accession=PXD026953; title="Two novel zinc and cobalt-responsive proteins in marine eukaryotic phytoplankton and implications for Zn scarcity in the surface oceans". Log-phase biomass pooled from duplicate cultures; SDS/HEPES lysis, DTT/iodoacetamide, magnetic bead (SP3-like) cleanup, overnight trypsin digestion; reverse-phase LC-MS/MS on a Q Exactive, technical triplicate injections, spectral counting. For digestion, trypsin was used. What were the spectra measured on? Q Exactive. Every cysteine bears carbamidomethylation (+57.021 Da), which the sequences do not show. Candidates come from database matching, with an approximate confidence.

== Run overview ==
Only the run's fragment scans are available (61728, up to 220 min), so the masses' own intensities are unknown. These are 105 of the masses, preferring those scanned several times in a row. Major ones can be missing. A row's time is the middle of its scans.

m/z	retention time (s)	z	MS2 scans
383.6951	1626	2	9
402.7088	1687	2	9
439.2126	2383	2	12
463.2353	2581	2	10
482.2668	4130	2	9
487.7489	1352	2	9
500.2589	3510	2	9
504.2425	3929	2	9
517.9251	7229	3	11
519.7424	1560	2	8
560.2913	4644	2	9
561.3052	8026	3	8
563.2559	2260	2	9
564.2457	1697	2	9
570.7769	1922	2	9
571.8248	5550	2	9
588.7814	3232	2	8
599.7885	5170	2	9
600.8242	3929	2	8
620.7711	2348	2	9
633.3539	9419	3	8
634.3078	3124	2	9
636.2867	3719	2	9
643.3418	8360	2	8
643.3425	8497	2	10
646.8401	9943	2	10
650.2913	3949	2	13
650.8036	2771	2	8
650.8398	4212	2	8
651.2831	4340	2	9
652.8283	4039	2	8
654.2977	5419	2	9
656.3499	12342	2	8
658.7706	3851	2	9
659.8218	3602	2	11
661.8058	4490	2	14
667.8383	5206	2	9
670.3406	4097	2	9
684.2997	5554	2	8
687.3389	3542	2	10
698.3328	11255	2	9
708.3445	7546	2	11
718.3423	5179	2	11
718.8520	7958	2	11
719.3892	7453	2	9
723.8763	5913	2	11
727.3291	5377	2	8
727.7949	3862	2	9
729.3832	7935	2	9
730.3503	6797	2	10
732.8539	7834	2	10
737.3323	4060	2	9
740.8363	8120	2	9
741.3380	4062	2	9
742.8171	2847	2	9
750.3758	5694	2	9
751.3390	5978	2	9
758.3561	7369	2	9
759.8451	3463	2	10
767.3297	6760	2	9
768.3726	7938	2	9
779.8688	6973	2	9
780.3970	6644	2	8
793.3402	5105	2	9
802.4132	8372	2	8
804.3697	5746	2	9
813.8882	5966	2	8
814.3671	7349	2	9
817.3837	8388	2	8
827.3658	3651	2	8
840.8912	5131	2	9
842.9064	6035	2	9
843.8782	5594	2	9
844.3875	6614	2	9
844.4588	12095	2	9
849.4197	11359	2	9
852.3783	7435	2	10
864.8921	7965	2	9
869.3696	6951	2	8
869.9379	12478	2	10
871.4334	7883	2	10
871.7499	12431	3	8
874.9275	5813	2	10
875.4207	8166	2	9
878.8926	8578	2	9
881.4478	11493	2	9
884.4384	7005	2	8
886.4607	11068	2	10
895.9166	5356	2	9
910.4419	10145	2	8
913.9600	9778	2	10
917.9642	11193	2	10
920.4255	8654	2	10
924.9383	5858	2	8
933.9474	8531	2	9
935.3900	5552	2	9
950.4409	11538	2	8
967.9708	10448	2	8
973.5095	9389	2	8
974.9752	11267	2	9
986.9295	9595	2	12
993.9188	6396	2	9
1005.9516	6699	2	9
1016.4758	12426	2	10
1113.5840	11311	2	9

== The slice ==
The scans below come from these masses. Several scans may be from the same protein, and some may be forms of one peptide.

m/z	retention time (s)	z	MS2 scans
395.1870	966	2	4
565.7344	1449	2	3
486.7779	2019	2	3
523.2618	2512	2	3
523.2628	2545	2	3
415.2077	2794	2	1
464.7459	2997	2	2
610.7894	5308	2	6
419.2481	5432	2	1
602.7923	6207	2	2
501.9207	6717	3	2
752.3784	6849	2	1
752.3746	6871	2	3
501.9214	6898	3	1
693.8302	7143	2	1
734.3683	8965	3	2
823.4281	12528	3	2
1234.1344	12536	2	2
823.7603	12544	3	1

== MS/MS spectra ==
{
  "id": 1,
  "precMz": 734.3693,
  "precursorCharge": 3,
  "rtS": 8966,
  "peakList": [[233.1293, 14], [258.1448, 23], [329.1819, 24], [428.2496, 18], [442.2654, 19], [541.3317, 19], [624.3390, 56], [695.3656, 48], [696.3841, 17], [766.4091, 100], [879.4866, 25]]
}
ID: SGIALVDKCCGSAIAASNYLK via the M+3 peak, 0.90
Source protein: Limiting CO2-inducible protein B/C beta carbonyic anhydrase domain-containing protein (THAPSDRAFT_bd672, B8LE19, Thalassiosira pseudonana)
Fragment ions: 624.34 (y5), 695.37 (y6), 766.41 (y7), 879.49 (y8), 258.14 (b3), 329.18 (b4), 442.27 (b5), 541.33 (b6)

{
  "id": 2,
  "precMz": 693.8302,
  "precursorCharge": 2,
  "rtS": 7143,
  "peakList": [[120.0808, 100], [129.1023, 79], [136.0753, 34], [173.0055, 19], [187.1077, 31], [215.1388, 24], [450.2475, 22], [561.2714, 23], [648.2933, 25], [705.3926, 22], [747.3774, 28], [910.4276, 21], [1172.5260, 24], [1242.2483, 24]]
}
ID: LTDFYVSPDMAK, 0.90
Source protein: NAD-dependent epimerase/dehydratase domain-containing protein (THAPSDRAFT_21300, B8BUH2, Thalassiosira pseudonana)
Fragment ions: 561.27 (y5), 648.29 (y6), 747.38 (y7), 910.43 (y8), 1172.53 (y10), 215.14 (b2), 129.10 (y1-H2O), 187.11 (int. VS), 120.08 (F immonium), 136.08 (Y immonium)

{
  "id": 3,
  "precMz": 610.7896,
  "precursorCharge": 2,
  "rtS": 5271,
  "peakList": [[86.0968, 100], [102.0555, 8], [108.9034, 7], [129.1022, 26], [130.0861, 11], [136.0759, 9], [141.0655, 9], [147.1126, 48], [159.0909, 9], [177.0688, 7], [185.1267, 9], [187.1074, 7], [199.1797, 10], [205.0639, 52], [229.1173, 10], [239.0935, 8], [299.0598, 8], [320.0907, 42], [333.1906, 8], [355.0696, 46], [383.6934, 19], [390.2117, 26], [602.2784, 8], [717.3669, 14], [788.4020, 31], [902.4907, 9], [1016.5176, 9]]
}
ID: M(ox)GDLANNVGWK, 0.99
Source protein: RL13A, ribosomal protein 13A 60S large ribosomal subunit (RL13A, B8C0R3, Thalassiosira pseudonana)
Fragment ions: 147.11 (y1), 333.19 (y2), 390.21 (y3), 717.37 (y6), 788.40 (y7), 1016.52 (y9), 205.06 (b2), 320.09 (b3), 129.10 (y1-H2O), 130.09 (y1-NH3), 141.07 (b2-CH4SO), 177.07 (a2), 602.28 (precursor-NH3^2), 185.13 (int. LA), 229.12 (int. DL), 86.10 (L/I immonium), 159.09 (W immonium)

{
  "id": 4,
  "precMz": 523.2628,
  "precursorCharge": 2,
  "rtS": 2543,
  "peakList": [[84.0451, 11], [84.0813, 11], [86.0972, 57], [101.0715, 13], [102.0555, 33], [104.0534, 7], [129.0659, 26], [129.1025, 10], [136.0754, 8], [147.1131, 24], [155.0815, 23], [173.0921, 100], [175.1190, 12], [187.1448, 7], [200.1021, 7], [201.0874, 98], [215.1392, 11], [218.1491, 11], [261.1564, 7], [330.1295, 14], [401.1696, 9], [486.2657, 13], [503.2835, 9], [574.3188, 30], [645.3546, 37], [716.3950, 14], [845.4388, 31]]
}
ID: AEEAAAGDLAK, 0.99
Source protein: RL13A, ribosomal protein 13A 60S large ribosomal subunit (RL13A, B8C0R3, Thalassiosira pseudonana)
Fragment ions: 147.11 (y1), 218.15 (y2), 503.28 (y5), 574.32 (y6), 645.35 (y7), 716.40 (y8), 845.44 (y9), 201.09 (b2), 330.13 (b3), 401.17 (b4), 129.10 (y1-H2O), 173.09 (a2), 101.07 (int. AG-CO), 129.07 (int. AG), 200.10 (int. AAG), 84.05 (E-H2O immonium), 84.08 (K-NH3 immonium), 86.10 (L/I immonium), 102.06 (E immonium)

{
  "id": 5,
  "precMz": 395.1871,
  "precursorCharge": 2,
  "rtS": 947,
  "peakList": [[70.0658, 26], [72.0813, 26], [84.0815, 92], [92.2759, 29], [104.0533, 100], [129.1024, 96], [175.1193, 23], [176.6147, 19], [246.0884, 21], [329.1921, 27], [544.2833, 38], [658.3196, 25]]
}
ID: MNTNPGR, 0.99
Source protein: RL13A, ribosomal protein 13A 60S large ribosomal subunit (RL13A, B8C0R3, Thalassiosira pseudonana)
Fragment ions: 175.12 (y1), 329.19 (y3), 544.28 (y5), 658.32 (y6), 246.09 (b2), 70.07 (P immonium), 104.05 (M immonium)

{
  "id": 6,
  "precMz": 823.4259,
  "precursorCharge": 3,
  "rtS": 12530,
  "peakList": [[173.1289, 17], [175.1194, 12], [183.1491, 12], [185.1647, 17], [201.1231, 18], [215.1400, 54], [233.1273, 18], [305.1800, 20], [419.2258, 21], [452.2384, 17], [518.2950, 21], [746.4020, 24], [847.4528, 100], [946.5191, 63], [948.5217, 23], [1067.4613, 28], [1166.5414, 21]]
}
ID: ELPYALYDSQEVLVTDIVNTGK via the M+1 peak, 0.90
Source protein: Limiting CO2-inducible protein B/C beta carbonyic anhydrase domain-containing protein (THAPSDRAFT_bd672, B8LE19, Thalassiosira pseudonana)
Fragment ions: 305.18 (y3), 419.23 (y4), 518.30 (y5), 746.40 (y7), 847.45 (y8), 946.52 (y9), 215.14 (a2), 173.13 (int. VT-CO), 201.12 (int. VT)

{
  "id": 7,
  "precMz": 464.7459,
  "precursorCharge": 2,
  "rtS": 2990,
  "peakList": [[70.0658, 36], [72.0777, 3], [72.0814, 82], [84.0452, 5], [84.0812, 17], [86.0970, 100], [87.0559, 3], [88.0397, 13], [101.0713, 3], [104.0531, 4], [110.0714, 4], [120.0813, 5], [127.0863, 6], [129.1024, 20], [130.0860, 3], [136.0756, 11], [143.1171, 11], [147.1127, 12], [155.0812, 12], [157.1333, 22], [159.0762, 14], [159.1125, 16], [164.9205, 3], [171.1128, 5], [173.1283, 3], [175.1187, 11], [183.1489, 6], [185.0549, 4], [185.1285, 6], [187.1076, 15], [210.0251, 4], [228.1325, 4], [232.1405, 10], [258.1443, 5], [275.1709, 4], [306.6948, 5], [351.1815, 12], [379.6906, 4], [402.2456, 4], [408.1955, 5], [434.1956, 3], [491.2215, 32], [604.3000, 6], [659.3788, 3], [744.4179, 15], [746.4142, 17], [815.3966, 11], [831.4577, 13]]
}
ID: unassigned

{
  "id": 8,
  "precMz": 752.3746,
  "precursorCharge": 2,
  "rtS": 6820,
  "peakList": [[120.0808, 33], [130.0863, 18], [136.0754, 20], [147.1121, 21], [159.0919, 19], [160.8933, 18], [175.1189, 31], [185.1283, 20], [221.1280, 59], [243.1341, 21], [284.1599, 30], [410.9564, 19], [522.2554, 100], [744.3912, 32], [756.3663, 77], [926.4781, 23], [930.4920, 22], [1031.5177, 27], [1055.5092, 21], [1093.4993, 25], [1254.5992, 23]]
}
ID: LSTFEGIPHPYDK, 0.90
Source protein: RL13A, ribosomal protein 13A 60S large ribosomal subunit (RL13A, B8C0R3, Thalassiosira pseudonana)
Fragment ions: 147.11 (y1), 522.26 (y4), 756.37 (y6), 926.48 (y8), 1055.51 (y9), 130.09 (y1-NH3), 284.16 (b3-H2O), 120.08 (F immonium), 136.08 (Y immonium)

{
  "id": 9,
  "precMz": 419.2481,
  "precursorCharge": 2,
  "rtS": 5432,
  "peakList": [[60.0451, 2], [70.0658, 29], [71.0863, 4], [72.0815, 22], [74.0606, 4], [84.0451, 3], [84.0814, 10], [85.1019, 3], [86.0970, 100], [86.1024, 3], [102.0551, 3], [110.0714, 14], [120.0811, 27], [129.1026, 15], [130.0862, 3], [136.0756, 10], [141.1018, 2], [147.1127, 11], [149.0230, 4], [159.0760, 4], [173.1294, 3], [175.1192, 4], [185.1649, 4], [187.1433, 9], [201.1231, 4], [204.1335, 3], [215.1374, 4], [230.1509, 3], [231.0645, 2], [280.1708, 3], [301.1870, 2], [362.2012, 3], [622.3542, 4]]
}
ID: ITFLGTGK via the M+1 peak, 0.45
Source protein: Pyrroline-5-carboxylate reductase (THAPSDRAFT_bd1487, B8LE21, Thalassiosira pseudonana), if the peptide is right
Fragment ions: 147.11 (y1), 204.13 (y2), 622.35 (y6), 215.14 (b2), 362.20 (b3), 129.10 (y1-H2O), 130.09 (y1-NH3), 187.14 (a2), 159.08 (int. GT), 74.06 (T immonium), 84.08 (K-NH3 immonium), 86.10 (L/I immonium), 120.08 (F immonium)

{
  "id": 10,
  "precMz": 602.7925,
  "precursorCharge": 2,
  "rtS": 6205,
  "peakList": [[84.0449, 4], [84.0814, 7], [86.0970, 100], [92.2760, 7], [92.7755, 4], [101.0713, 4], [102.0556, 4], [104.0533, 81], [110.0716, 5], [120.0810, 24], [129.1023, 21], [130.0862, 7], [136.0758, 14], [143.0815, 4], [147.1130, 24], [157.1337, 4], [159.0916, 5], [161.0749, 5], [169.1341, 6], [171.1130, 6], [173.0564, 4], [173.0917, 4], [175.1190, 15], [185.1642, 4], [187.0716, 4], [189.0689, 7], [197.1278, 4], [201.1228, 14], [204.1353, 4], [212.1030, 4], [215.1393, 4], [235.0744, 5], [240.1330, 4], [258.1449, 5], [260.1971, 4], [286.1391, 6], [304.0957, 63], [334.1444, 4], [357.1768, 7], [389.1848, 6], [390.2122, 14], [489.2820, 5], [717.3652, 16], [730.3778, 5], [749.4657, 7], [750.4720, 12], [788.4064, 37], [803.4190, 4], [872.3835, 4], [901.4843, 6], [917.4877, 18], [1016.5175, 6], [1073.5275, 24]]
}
Relative to scan 3, the neutral mass is about 15.99 Da lighter. Shared peaks include scan 3's y1, y3, y6, y7 and y9. Moved by the same mass: scan 3's b2 to 189.07, b3 to 304.10.
ID: MGDLANNVGWK, 0.99
Source protein: RL13A, ribosomal protein 13A 60S large ribosomal subunit (RL13A, B8C0R3, Thalassiosira pseudonana)
Fragment ions: 147.11 (y1), 390.21 (y3), 489.28 (y4), 717.37 (y6), 788.41 (y7), 901.48 (y8), 1016.52 (y9), 1073.53 (y10), 189.07 (b2), 304.10 (b3), 872.38 (b9), 129.10 (y1-H2O), 130.09 (y1-NH3), 161.07 (a2), 173.06 (int. GD), 286.14 (int. GDL), 357.18 (int. GDLA), 84.08 (K-NH3 immonium), 86.10 (L/I immonium), 104.05 (M immonium), 159.09 (W immonium)

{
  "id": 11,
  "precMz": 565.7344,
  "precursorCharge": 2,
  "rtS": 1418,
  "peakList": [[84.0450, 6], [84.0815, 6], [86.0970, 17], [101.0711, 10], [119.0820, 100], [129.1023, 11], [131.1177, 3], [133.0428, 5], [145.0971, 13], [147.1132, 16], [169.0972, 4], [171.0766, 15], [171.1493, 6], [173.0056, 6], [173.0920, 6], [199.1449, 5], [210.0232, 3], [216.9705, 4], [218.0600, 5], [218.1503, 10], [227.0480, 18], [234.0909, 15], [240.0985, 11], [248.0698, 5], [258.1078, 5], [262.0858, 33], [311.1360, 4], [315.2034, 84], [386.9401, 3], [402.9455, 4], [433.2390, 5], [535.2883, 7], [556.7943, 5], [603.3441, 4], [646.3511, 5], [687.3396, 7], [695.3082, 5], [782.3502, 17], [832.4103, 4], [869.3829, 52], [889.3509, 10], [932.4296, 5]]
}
ID: TCSSCGYPAK, 0.99
Source protein: Ribosomal protein L37 (RL37A, B8C231, Thalassiosira pseudonana)
Fragment ions: 147.11 (y1), 218.15 (y2), 315.20 (y3), 535.29 (y5), 782.35 (y7), 869.38 (y8), 262.09 (b2), 129.10 (y1-H2O), 234.09 (a2), 169.10 (int. PA), 218.06 (int. CG), 248.07 (int. CS), 84.08 (K-NH3 immonium), 133.04 (C(cam) immonium)

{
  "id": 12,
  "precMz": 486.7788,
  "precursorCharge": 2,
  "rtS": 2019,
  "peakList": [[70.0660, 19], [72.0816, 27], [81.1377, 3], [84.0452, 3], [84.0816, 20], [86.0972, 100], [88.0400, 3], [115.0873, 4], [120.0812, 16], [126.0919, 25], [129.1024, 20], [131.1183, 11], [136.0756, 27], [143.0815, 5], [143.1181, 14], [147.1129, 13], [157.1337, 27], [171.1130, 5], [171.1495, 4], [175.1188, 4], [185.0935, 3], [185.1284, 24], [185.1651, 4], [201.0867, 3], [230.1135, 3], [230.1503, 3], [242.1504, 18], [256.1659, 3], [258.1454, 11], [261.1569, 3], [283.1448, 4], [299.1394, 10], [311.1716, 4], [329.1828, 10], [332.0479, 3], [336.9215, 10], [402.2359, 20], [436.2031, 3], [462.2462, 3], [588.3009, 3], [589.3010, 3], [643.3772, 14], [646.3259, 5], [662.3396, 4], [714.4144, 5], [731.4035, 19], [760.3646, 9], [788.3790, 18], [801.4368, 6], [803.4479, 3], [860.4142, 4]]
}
ID: no confident match

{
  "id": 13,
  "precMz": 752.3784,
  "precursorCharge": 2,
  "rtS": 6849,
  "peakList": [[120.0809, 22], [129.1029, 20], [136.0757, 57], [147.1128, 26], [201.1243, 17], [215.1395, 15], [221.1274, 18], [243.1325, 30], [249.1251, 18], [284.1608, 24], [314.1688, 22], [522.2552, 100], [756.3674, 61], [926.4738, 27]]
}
Same precursor as scan 8 and at about the same time. Recurring here: scan 8's y1, y4, y6 and y8.
ID: LSTFEGIPHPYDK, 0.90
Source protein: RL13A, ribosomal protein 13A 60S large ribosomal subunit (RL13A, B8C0R3, Thalassiosira pseudonana)
Fragment ions: 147.11 (y1), 522.26 (y4), 756.37 (y6), 926.47 (y8), 201.12 (b2), 129.10 (y1-H2O), 284.16 (b3-H2O), 221.13 (int. TF-CO), 249.13 (int. TF), 120.08 (F immonium), 136.08 (Y immonium)

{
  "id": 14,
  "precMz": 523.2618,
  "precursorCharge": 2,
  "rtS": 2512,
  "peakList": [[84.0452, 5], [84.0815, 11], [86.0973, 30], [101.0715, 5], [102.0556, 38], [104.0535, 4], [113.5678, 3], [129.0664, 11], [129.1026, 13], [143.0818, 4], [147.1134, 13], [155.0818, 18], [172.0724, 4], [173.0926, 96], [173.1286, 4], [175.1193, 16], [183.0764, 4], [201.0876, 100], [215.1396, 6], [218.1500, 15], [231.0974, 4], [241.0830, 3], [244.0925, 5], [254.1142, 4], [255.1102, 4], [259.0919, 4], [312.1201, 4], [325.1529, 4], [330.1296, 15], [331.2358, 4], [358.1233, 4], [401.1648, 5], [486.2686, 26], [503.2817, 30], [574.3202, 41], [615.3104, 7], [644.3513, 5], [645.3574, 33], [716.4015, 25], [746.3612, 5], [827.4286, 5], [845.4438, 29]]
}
The same precursor as scan 4. The peaks in common include that scan's b4, y1, y2, y5, y6, y7, y8 and y9.
ID: AEEAAAGDLAK, 0.99
Source protein: RL13A, ribosomal protein 13A 60S large ribosomal subunit (RL13A, B8C0R3, Thalassiosira pseudonana)
Fragment ions: 147.11 (y1), 218.15 (y2), 331.24 (y3), 503.28 (y5), 574.32 (y6), 645.36 (y7), 716.40 (y8), 845.44 (y9), 201.09 (b2), 330.13 (b3), 401.16 (b4), 129.10 (y1-H2O), 827.43 (y9-H2O), 183.08 (b2-H2O), 312.12 (b3-H2O), 173.09 (a2), 101.07 (int. AG-CO), 129.07 (int. AG), 143.08 (int. AA), 231.10 (int. EE-CO), 241.08 (int. EE-H2O), 244.09 (int. AGD), 259.09 (int. EE), 84.05 (E-H2O immonium), 84.08 (K-NH3 immonium), 86.10 (L/I immonium), 102.06 (E immonium)

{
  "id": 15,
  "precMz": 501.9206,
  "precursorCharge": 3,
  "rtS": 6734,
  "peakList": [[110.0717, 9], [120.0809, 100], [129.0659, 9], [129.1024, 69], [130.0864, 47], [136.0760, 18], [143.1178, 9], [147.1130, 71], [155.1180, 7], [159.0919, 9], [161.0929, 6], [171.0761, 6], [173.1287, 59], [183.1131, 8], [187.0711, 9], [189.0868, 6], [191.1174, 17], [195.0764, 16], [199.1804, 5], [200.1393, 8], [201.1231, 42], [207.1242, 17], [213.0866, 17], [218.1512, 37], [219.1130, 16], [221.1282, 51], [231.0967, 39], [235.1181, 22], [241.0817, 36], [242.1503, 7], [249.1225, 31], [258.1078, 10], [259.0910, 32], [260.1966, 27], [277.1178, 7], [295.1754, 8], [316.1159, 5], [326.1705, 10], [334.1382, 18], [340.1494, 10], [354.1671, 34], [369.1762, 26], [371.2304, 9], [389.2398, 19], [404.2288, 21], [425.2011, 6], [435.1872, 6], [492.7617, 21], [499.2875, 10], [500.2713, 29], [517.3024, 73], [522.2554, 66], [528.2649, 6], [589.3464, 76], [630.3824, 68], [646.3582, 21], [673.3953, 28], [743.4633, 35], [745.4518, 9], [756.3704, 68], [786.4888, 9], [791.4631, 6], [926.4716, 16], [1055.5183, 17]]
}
Same neutral mass as scan 13, at another charge, but 2 min earlier. Shared peaks include that scan's b2, y1, y4, y6 and y8.
ID: LSTFEGIPHPYDK, 0.99
Source protein: RL13A, ribosomal protein 13A 60S large ribosomal subunit (RL13A, B8C0R3, Thalassiosira pseudonana)
Fragment ions: 147.11 (y1), 425.20 (y3), 522.26 (y4), 756.37 (y6), 926.47 (y8), 1055.52 (y9), 528.26 (y9^2), 201.12 (b2), 129.10 (y1-H2O), 130.09 (y1-NH3), 183.11 (b2-H2O), 173.13 (a2), 334.14 (int. FEG), 435.19 (int. TFEG), 110.07 (H immonium), 120.08 (F immonium), 136.08 (Y immonium)

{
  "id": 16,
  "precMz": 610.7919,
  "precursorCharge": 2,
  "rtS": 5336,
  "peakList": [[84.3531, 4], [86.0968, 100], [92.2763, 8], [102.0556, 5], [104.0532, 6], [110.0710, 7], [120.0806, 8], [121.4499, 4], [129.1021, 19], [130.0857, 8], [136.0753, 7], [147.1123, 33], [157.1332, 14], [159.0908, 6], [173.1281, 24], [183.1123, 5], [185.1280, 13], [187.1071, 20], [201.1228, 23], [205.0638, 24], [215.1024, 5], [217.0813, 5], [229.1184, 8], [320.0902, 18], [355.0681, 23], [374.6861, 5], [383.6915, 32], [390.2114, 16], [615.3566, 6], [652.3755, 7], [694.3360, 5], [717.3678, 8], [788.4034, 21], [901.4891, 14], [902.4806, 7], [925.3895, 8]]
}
The same precursor as scan 3. Shared peaks include that scan's b2, b3, y1, y3, y6 and y7.
ID: M(ox)GDLANNVGWK, 0.99
Source protein: RL13A, ribosomal protein 13A 60S large ribosomal subunit (RL13A, B8C0R3, Thalassiosira pseudonana)
Fragment ions: 147.11 (y1), 390.21 (y3), 717.37 (y6), 788.40 (y7), 901.49 (y8), 205.06 (b2), 320.09 (b3), 129.10 (y1-H2O), 130.09 (y1-NH3), 157.13 (int. LA-CO), 185.13 (int. LA), 201.12 (int. DL-CO), 229.12 (int. DL), 86.10 (L/I immonium), 104.05 (M immonium), 159.09 (W immonium)

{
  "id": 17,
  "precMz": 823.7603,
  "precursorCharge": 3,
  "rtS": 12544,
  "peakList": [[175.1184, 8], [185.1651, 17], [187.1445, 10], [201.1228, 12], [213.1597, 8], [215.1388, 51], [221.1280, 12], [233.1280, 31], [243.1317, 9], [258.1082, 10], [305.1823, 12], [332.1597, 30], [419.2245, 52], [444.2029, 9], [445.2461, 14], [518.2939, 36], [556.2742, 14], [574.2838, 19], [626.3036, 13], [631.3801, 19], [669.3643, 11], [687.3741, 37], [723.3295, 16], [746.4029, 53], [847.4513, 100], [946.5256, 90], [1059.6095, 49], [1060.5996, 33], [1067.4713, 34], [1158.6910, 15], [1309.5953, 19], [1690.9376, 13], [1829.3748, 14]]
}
ID: ELPYALYDSQEVLVTDIVNTGK via the M+2 peak, 0.99
Source protein: Limiting CO2-inducible protein B/C beta carbonyic anhydrase domain-containing protein (THAPSDRAFT_bd672, B8LE19, Thalassiosira pseudonana)
Fragment ions: 305.18 (y3), 419.22 (y4), 518.29 (y5), 631.38 (y6), 746.40 (y7), 847.45 (y8), 946.53 (y9), 1059.61 (y10), 1158.69 (y11), 243.13 (b2), 574.28 (b5), 687.37 (b6), 1309.60 (b11), 556.27 (b5-H2O), 669.36 (b6-H2O), 215.14 (a2), 185.17 (int. VL-CO), 201.12 (int. VT), 213.16 (int. VL), 258.11 (int. QE), 332.16 (int. PYA), 445.25 (int. LPYA)

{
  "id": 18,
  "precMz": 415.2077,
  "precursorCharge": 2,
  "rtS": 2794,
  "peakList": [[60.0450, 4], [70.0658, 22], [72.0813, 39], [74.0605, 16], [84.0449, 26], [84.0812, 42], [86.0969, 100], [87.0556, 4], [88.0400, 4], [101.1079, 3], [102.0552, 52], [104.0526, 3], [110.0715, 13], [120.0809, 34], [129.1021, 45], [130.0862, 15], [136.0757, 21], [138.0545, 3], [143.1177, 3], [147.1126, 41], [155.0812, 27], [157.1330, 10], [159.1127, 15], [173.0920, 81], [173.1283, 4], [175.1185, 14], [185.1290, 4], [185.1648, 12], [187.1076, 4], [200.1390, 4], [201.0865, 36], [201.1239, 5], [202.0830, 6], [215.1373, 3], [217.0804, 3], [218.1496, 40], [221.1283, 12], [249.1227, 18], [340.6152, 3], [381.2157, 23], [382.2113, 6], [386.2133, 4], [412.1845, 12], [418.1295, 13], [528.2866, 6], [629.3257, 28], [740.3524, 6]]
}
ID: AETFYAK, 0.98
Source protein: RL13A, ribosomal protein 13A 60S large ribosomal subunit (RL13A, B8C0R3, Thalassiosira pseudonana)
Fragment ions: 147.11 (y1), 218.15 (y2), 381.22 (y3), 528.29 (y4), 629.33 (y5), 201.09 (b2), 129.10 (y1-H2O), 130.09 (y1-NH3), 200.14 (y2-H2O), 201.12 (y2-NH3), 740.35 (y6-H2O), 173.09 (a2), 412.18 (int. TFY), 74.06 (T immonium), 84.04 (E-H2O immonium), 84.08 (K-NH3 immonium), 101.11 (K immonium), 102.06 (E immonium), 120.08 (F immonium), 136.08 (Y immonium)

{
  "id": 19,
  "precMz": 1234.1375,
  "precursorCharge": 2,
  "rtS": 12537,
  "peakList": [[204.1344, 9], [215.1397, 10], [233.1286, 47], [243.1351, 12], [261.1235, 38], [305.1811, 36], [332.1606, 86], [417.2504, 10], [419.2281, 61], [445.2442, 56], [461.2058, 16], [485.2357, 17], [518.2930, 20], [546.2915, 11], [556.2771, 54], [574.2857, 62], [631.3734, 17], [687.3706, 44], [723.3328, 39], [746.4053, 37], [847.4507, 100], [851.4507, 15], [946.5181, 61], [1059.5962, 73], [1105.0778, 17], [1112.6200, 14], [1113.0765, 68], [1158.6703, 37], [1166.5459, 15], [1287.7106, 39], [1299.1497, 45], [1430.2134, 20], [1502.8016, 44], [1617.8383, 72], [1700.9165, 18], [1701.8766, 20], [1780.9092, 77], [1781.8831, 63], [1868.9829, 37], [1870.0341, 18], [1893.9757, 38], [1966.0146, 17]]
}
ID: ELPYALYDSQEVLVTDIVNTGK, 0.99
Source protein: Limiting CO2-inducible protein B/C beta carbonyic anhydrase domain-containing protein (THAPSDRAFT_bd672, B8LE19, Thalassiosira pseudonana)
Fragment ions: 204.13 (y2), 305.18 (y3), 419.23 (y4), 518.29 (y5), 631.37 (y6), 746.41 (y7), 847.45 (y8), 946.52 (y9), 1059.60 (y10), 1158.67 (y11), 1287.71 (y12), 1502.80 (y14), 1617.84 (y15), 1780.91 (y16), 1893.98 (y17), 1113.08 (y20^2), 243.14 (b2), 574.29 (b5), 687.37 (b6), 485.24 (b4-H2O), 556.28 (b5-H2O), 215.14 (a2), 546.29 (a5), 233.13 (int. PY-CO), 261.12 (int. PY), 332.16 (int. PYA), 445.24 (int. LPYA), 723.33 (int. PYALYD)

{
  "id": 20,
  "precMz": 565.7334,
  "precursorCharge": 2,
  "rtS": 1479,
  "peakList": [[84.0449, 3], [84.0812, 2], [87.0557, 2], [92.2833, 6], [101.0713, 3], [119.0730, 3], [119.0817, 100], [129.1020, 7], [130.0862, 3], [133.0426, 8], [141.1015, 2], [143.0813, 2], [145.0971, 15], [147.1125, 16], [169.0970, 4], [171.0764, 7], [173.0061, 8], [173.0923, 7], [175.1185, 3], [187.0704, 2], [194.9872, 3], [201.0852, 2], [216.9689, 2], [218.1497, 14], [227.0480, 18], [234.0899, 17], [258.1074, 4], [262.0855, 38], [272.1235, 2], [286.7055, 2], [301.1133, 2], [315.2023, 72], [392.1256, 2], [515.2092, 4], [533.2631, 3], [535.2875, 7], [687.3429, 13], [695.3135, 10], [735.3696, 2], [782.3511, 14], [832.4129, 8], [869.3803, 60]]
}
The same precursor as scan 11. Recurring here: that scan's b2, y1, y2, y3, y5, y7 and y8.
ID: TCSSCGYPAK, 0.99
Source protein: Ribosomal protein L37 (RL37A, B8C231, Thalassiosira pseudonana)
Fragment ions: 147.11 (y1), 218.15 (y2), 315.20 (y3), 535.29 (y5), 695.31 (y6), 782.35 (y7), 869.38 (y8), 515.21 (y9^2), 262.09 (b2), 129.10 (y1-H2O), 130.09 (y1-NH3), 234.09 (a2), 141.10 (int. PA-CO), 169.10 (int. PA), 392.13 (int. SSCG), 84.08 (K-NH3 immonium), 133.04 (C(cam) immonium)

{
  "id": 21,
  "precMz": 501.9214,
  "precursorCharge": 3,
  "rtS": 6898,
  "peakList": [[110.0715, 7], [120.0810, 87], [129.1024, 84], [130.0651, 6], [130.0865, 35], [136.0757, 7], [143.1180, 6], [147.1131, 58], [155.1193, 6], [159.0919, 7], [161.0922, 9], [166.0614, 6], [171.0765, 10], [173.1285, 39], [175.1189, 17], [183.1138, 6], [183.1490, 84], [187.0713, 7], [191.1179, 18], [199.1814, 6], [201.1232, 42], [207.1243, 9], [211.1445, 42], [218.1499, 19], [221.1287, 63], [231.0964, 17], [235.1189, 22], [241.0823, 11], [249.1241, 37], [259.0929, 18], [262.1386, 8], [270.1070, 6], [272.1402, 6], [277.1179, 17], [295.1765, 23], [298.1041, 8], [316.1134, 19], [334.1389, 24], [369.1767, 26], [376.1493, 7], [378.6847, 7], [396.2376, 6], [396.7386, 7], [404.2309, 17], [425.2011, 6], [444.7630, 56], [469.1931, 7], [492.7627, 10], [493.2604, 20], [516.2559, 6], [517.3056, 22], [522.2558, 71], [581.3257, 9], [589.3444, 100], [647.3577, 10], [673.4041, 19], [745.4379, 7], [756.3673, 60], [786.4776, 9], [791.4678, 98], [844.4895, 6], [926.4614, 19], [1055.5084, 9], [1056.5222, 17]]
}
Same neutral mass as scan 13, at another charge. The peaks in common include scan 13's b2, y1, y4, y6 and y8.
ID: LSTFEGIPHPYDK, 0.99
Source protein: RL13A, ribosomal protein 13A 60S large ribosomal subunit (RL13A, B8C0R3, Thalassiosira pseudonana)
Fragment ions: 147.11 (y1), 262.14 (y2), 425.20 (y3), 522.26 (y4), 756.37 (y6), 378.68 (y6^2), 926.46 (y8), 1055.51 (y9), 201.12 (b2), 129.10 (y1-H2O), 130.09 (y1-NH3), 183.11 (b2-H2O), 173.13 (a2), 334.14 (int. FEG), 376.15 (int. PYD), 110.07 (H immonium), 120.08 (F immonium), 136.08 (Y immonium)

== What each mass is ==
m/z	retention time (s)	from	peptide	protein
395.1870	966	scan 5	MNTNPGR	RL13A
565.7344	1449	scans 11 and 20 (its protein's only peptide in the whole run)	TCSSCGYPAK	RL37A (rests on one peptide)
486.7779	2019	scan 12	not assigned	-
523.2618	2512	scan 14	AEEAAAGDLAK	RL13A
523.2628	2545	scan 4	AEEAAAGDLAK	RL13A
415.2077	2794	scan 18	AETFYAK	RL13A
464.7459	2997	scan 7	not assigned	-
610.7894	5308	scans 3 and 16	M(ox)GDLANNVGWK	RL13A
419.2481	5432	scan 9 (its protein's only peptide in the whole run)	ITFLGTGK via the M+1 peak (only a guess)	Pyrroline-5-carboxylate reductase (B8LE21), if the peptide is right (rests on one peptide)
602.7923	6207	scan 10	MGDLANNVGWK	RL13A
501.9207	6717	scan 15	LSTFEGIPHPYDK	RL13A
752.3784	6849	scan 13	LSTFEGIPHPYDK	RL13A
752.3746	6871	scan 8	LSTFEGIPHPYDK	RL13A
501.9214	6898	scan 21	LSTFEGIPHPYDK	RL13A
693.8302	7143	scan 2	LTDFYVSPDMAK	NAD-dependent epimerase/dehydratase domain-containing protein (B8BUH2)
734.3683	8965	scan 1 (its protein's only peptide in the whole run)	SGIALVDKCCGSAIAASNYLK via the M+3 peak	Limiting CO2-inducible protein B/C beta carbonyic anhydrase domain-containing protein (B8LE19) (rests on one peptide)
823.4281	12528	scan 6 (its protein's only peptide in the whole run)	ELPYALYDSQEVLVTDIVNTGK via the M+1 peak	Limiting CO2-inducible protein B/C beta carbonyic anhydrase domain-containing protein (B8LE19) (rests on one peptide)
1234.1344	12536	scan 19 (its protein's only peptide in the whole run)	ELPYALYDSQEVLVTDIVNTGK	Limiting CO2-inducible protein B/C beta carbonyic anhydrase domain-containing protein (B8LE19) (rests on one peptide)
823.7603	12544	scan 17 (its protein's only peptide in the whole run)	ELPYALYDSQEVLVTDIVNTGK via the M+2 peak	Limiting CO2-inducible protein B/C beta carbonyic anhydrase domain-containing protein (B8LE19) (rests on one peptide)

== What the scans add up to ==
- Scans 1, 6, 17 and 19: 2 peptides of Limiting CO2-inducible protein B/C beta carbonyic anhydrase domain-containing protein (THAPSDRAFT_bd672, B8LE19, Thalassiosira pseudonana). These scans cover residues 177-197 and 241-262 of its 310 residues.
- Scans 3, 4, 5, 8, 10, 13, 14, 15, 16, 18 and 21: 5 peptides of RL13A, ribosomal protein 13A 60S large ribosomal subunit (RL13A, B8C0R3, Thalassiosira pseudonana). These scans cover residues 62-68, 102-114, 138-148, 164-170 and 181-191 of its 201 residues.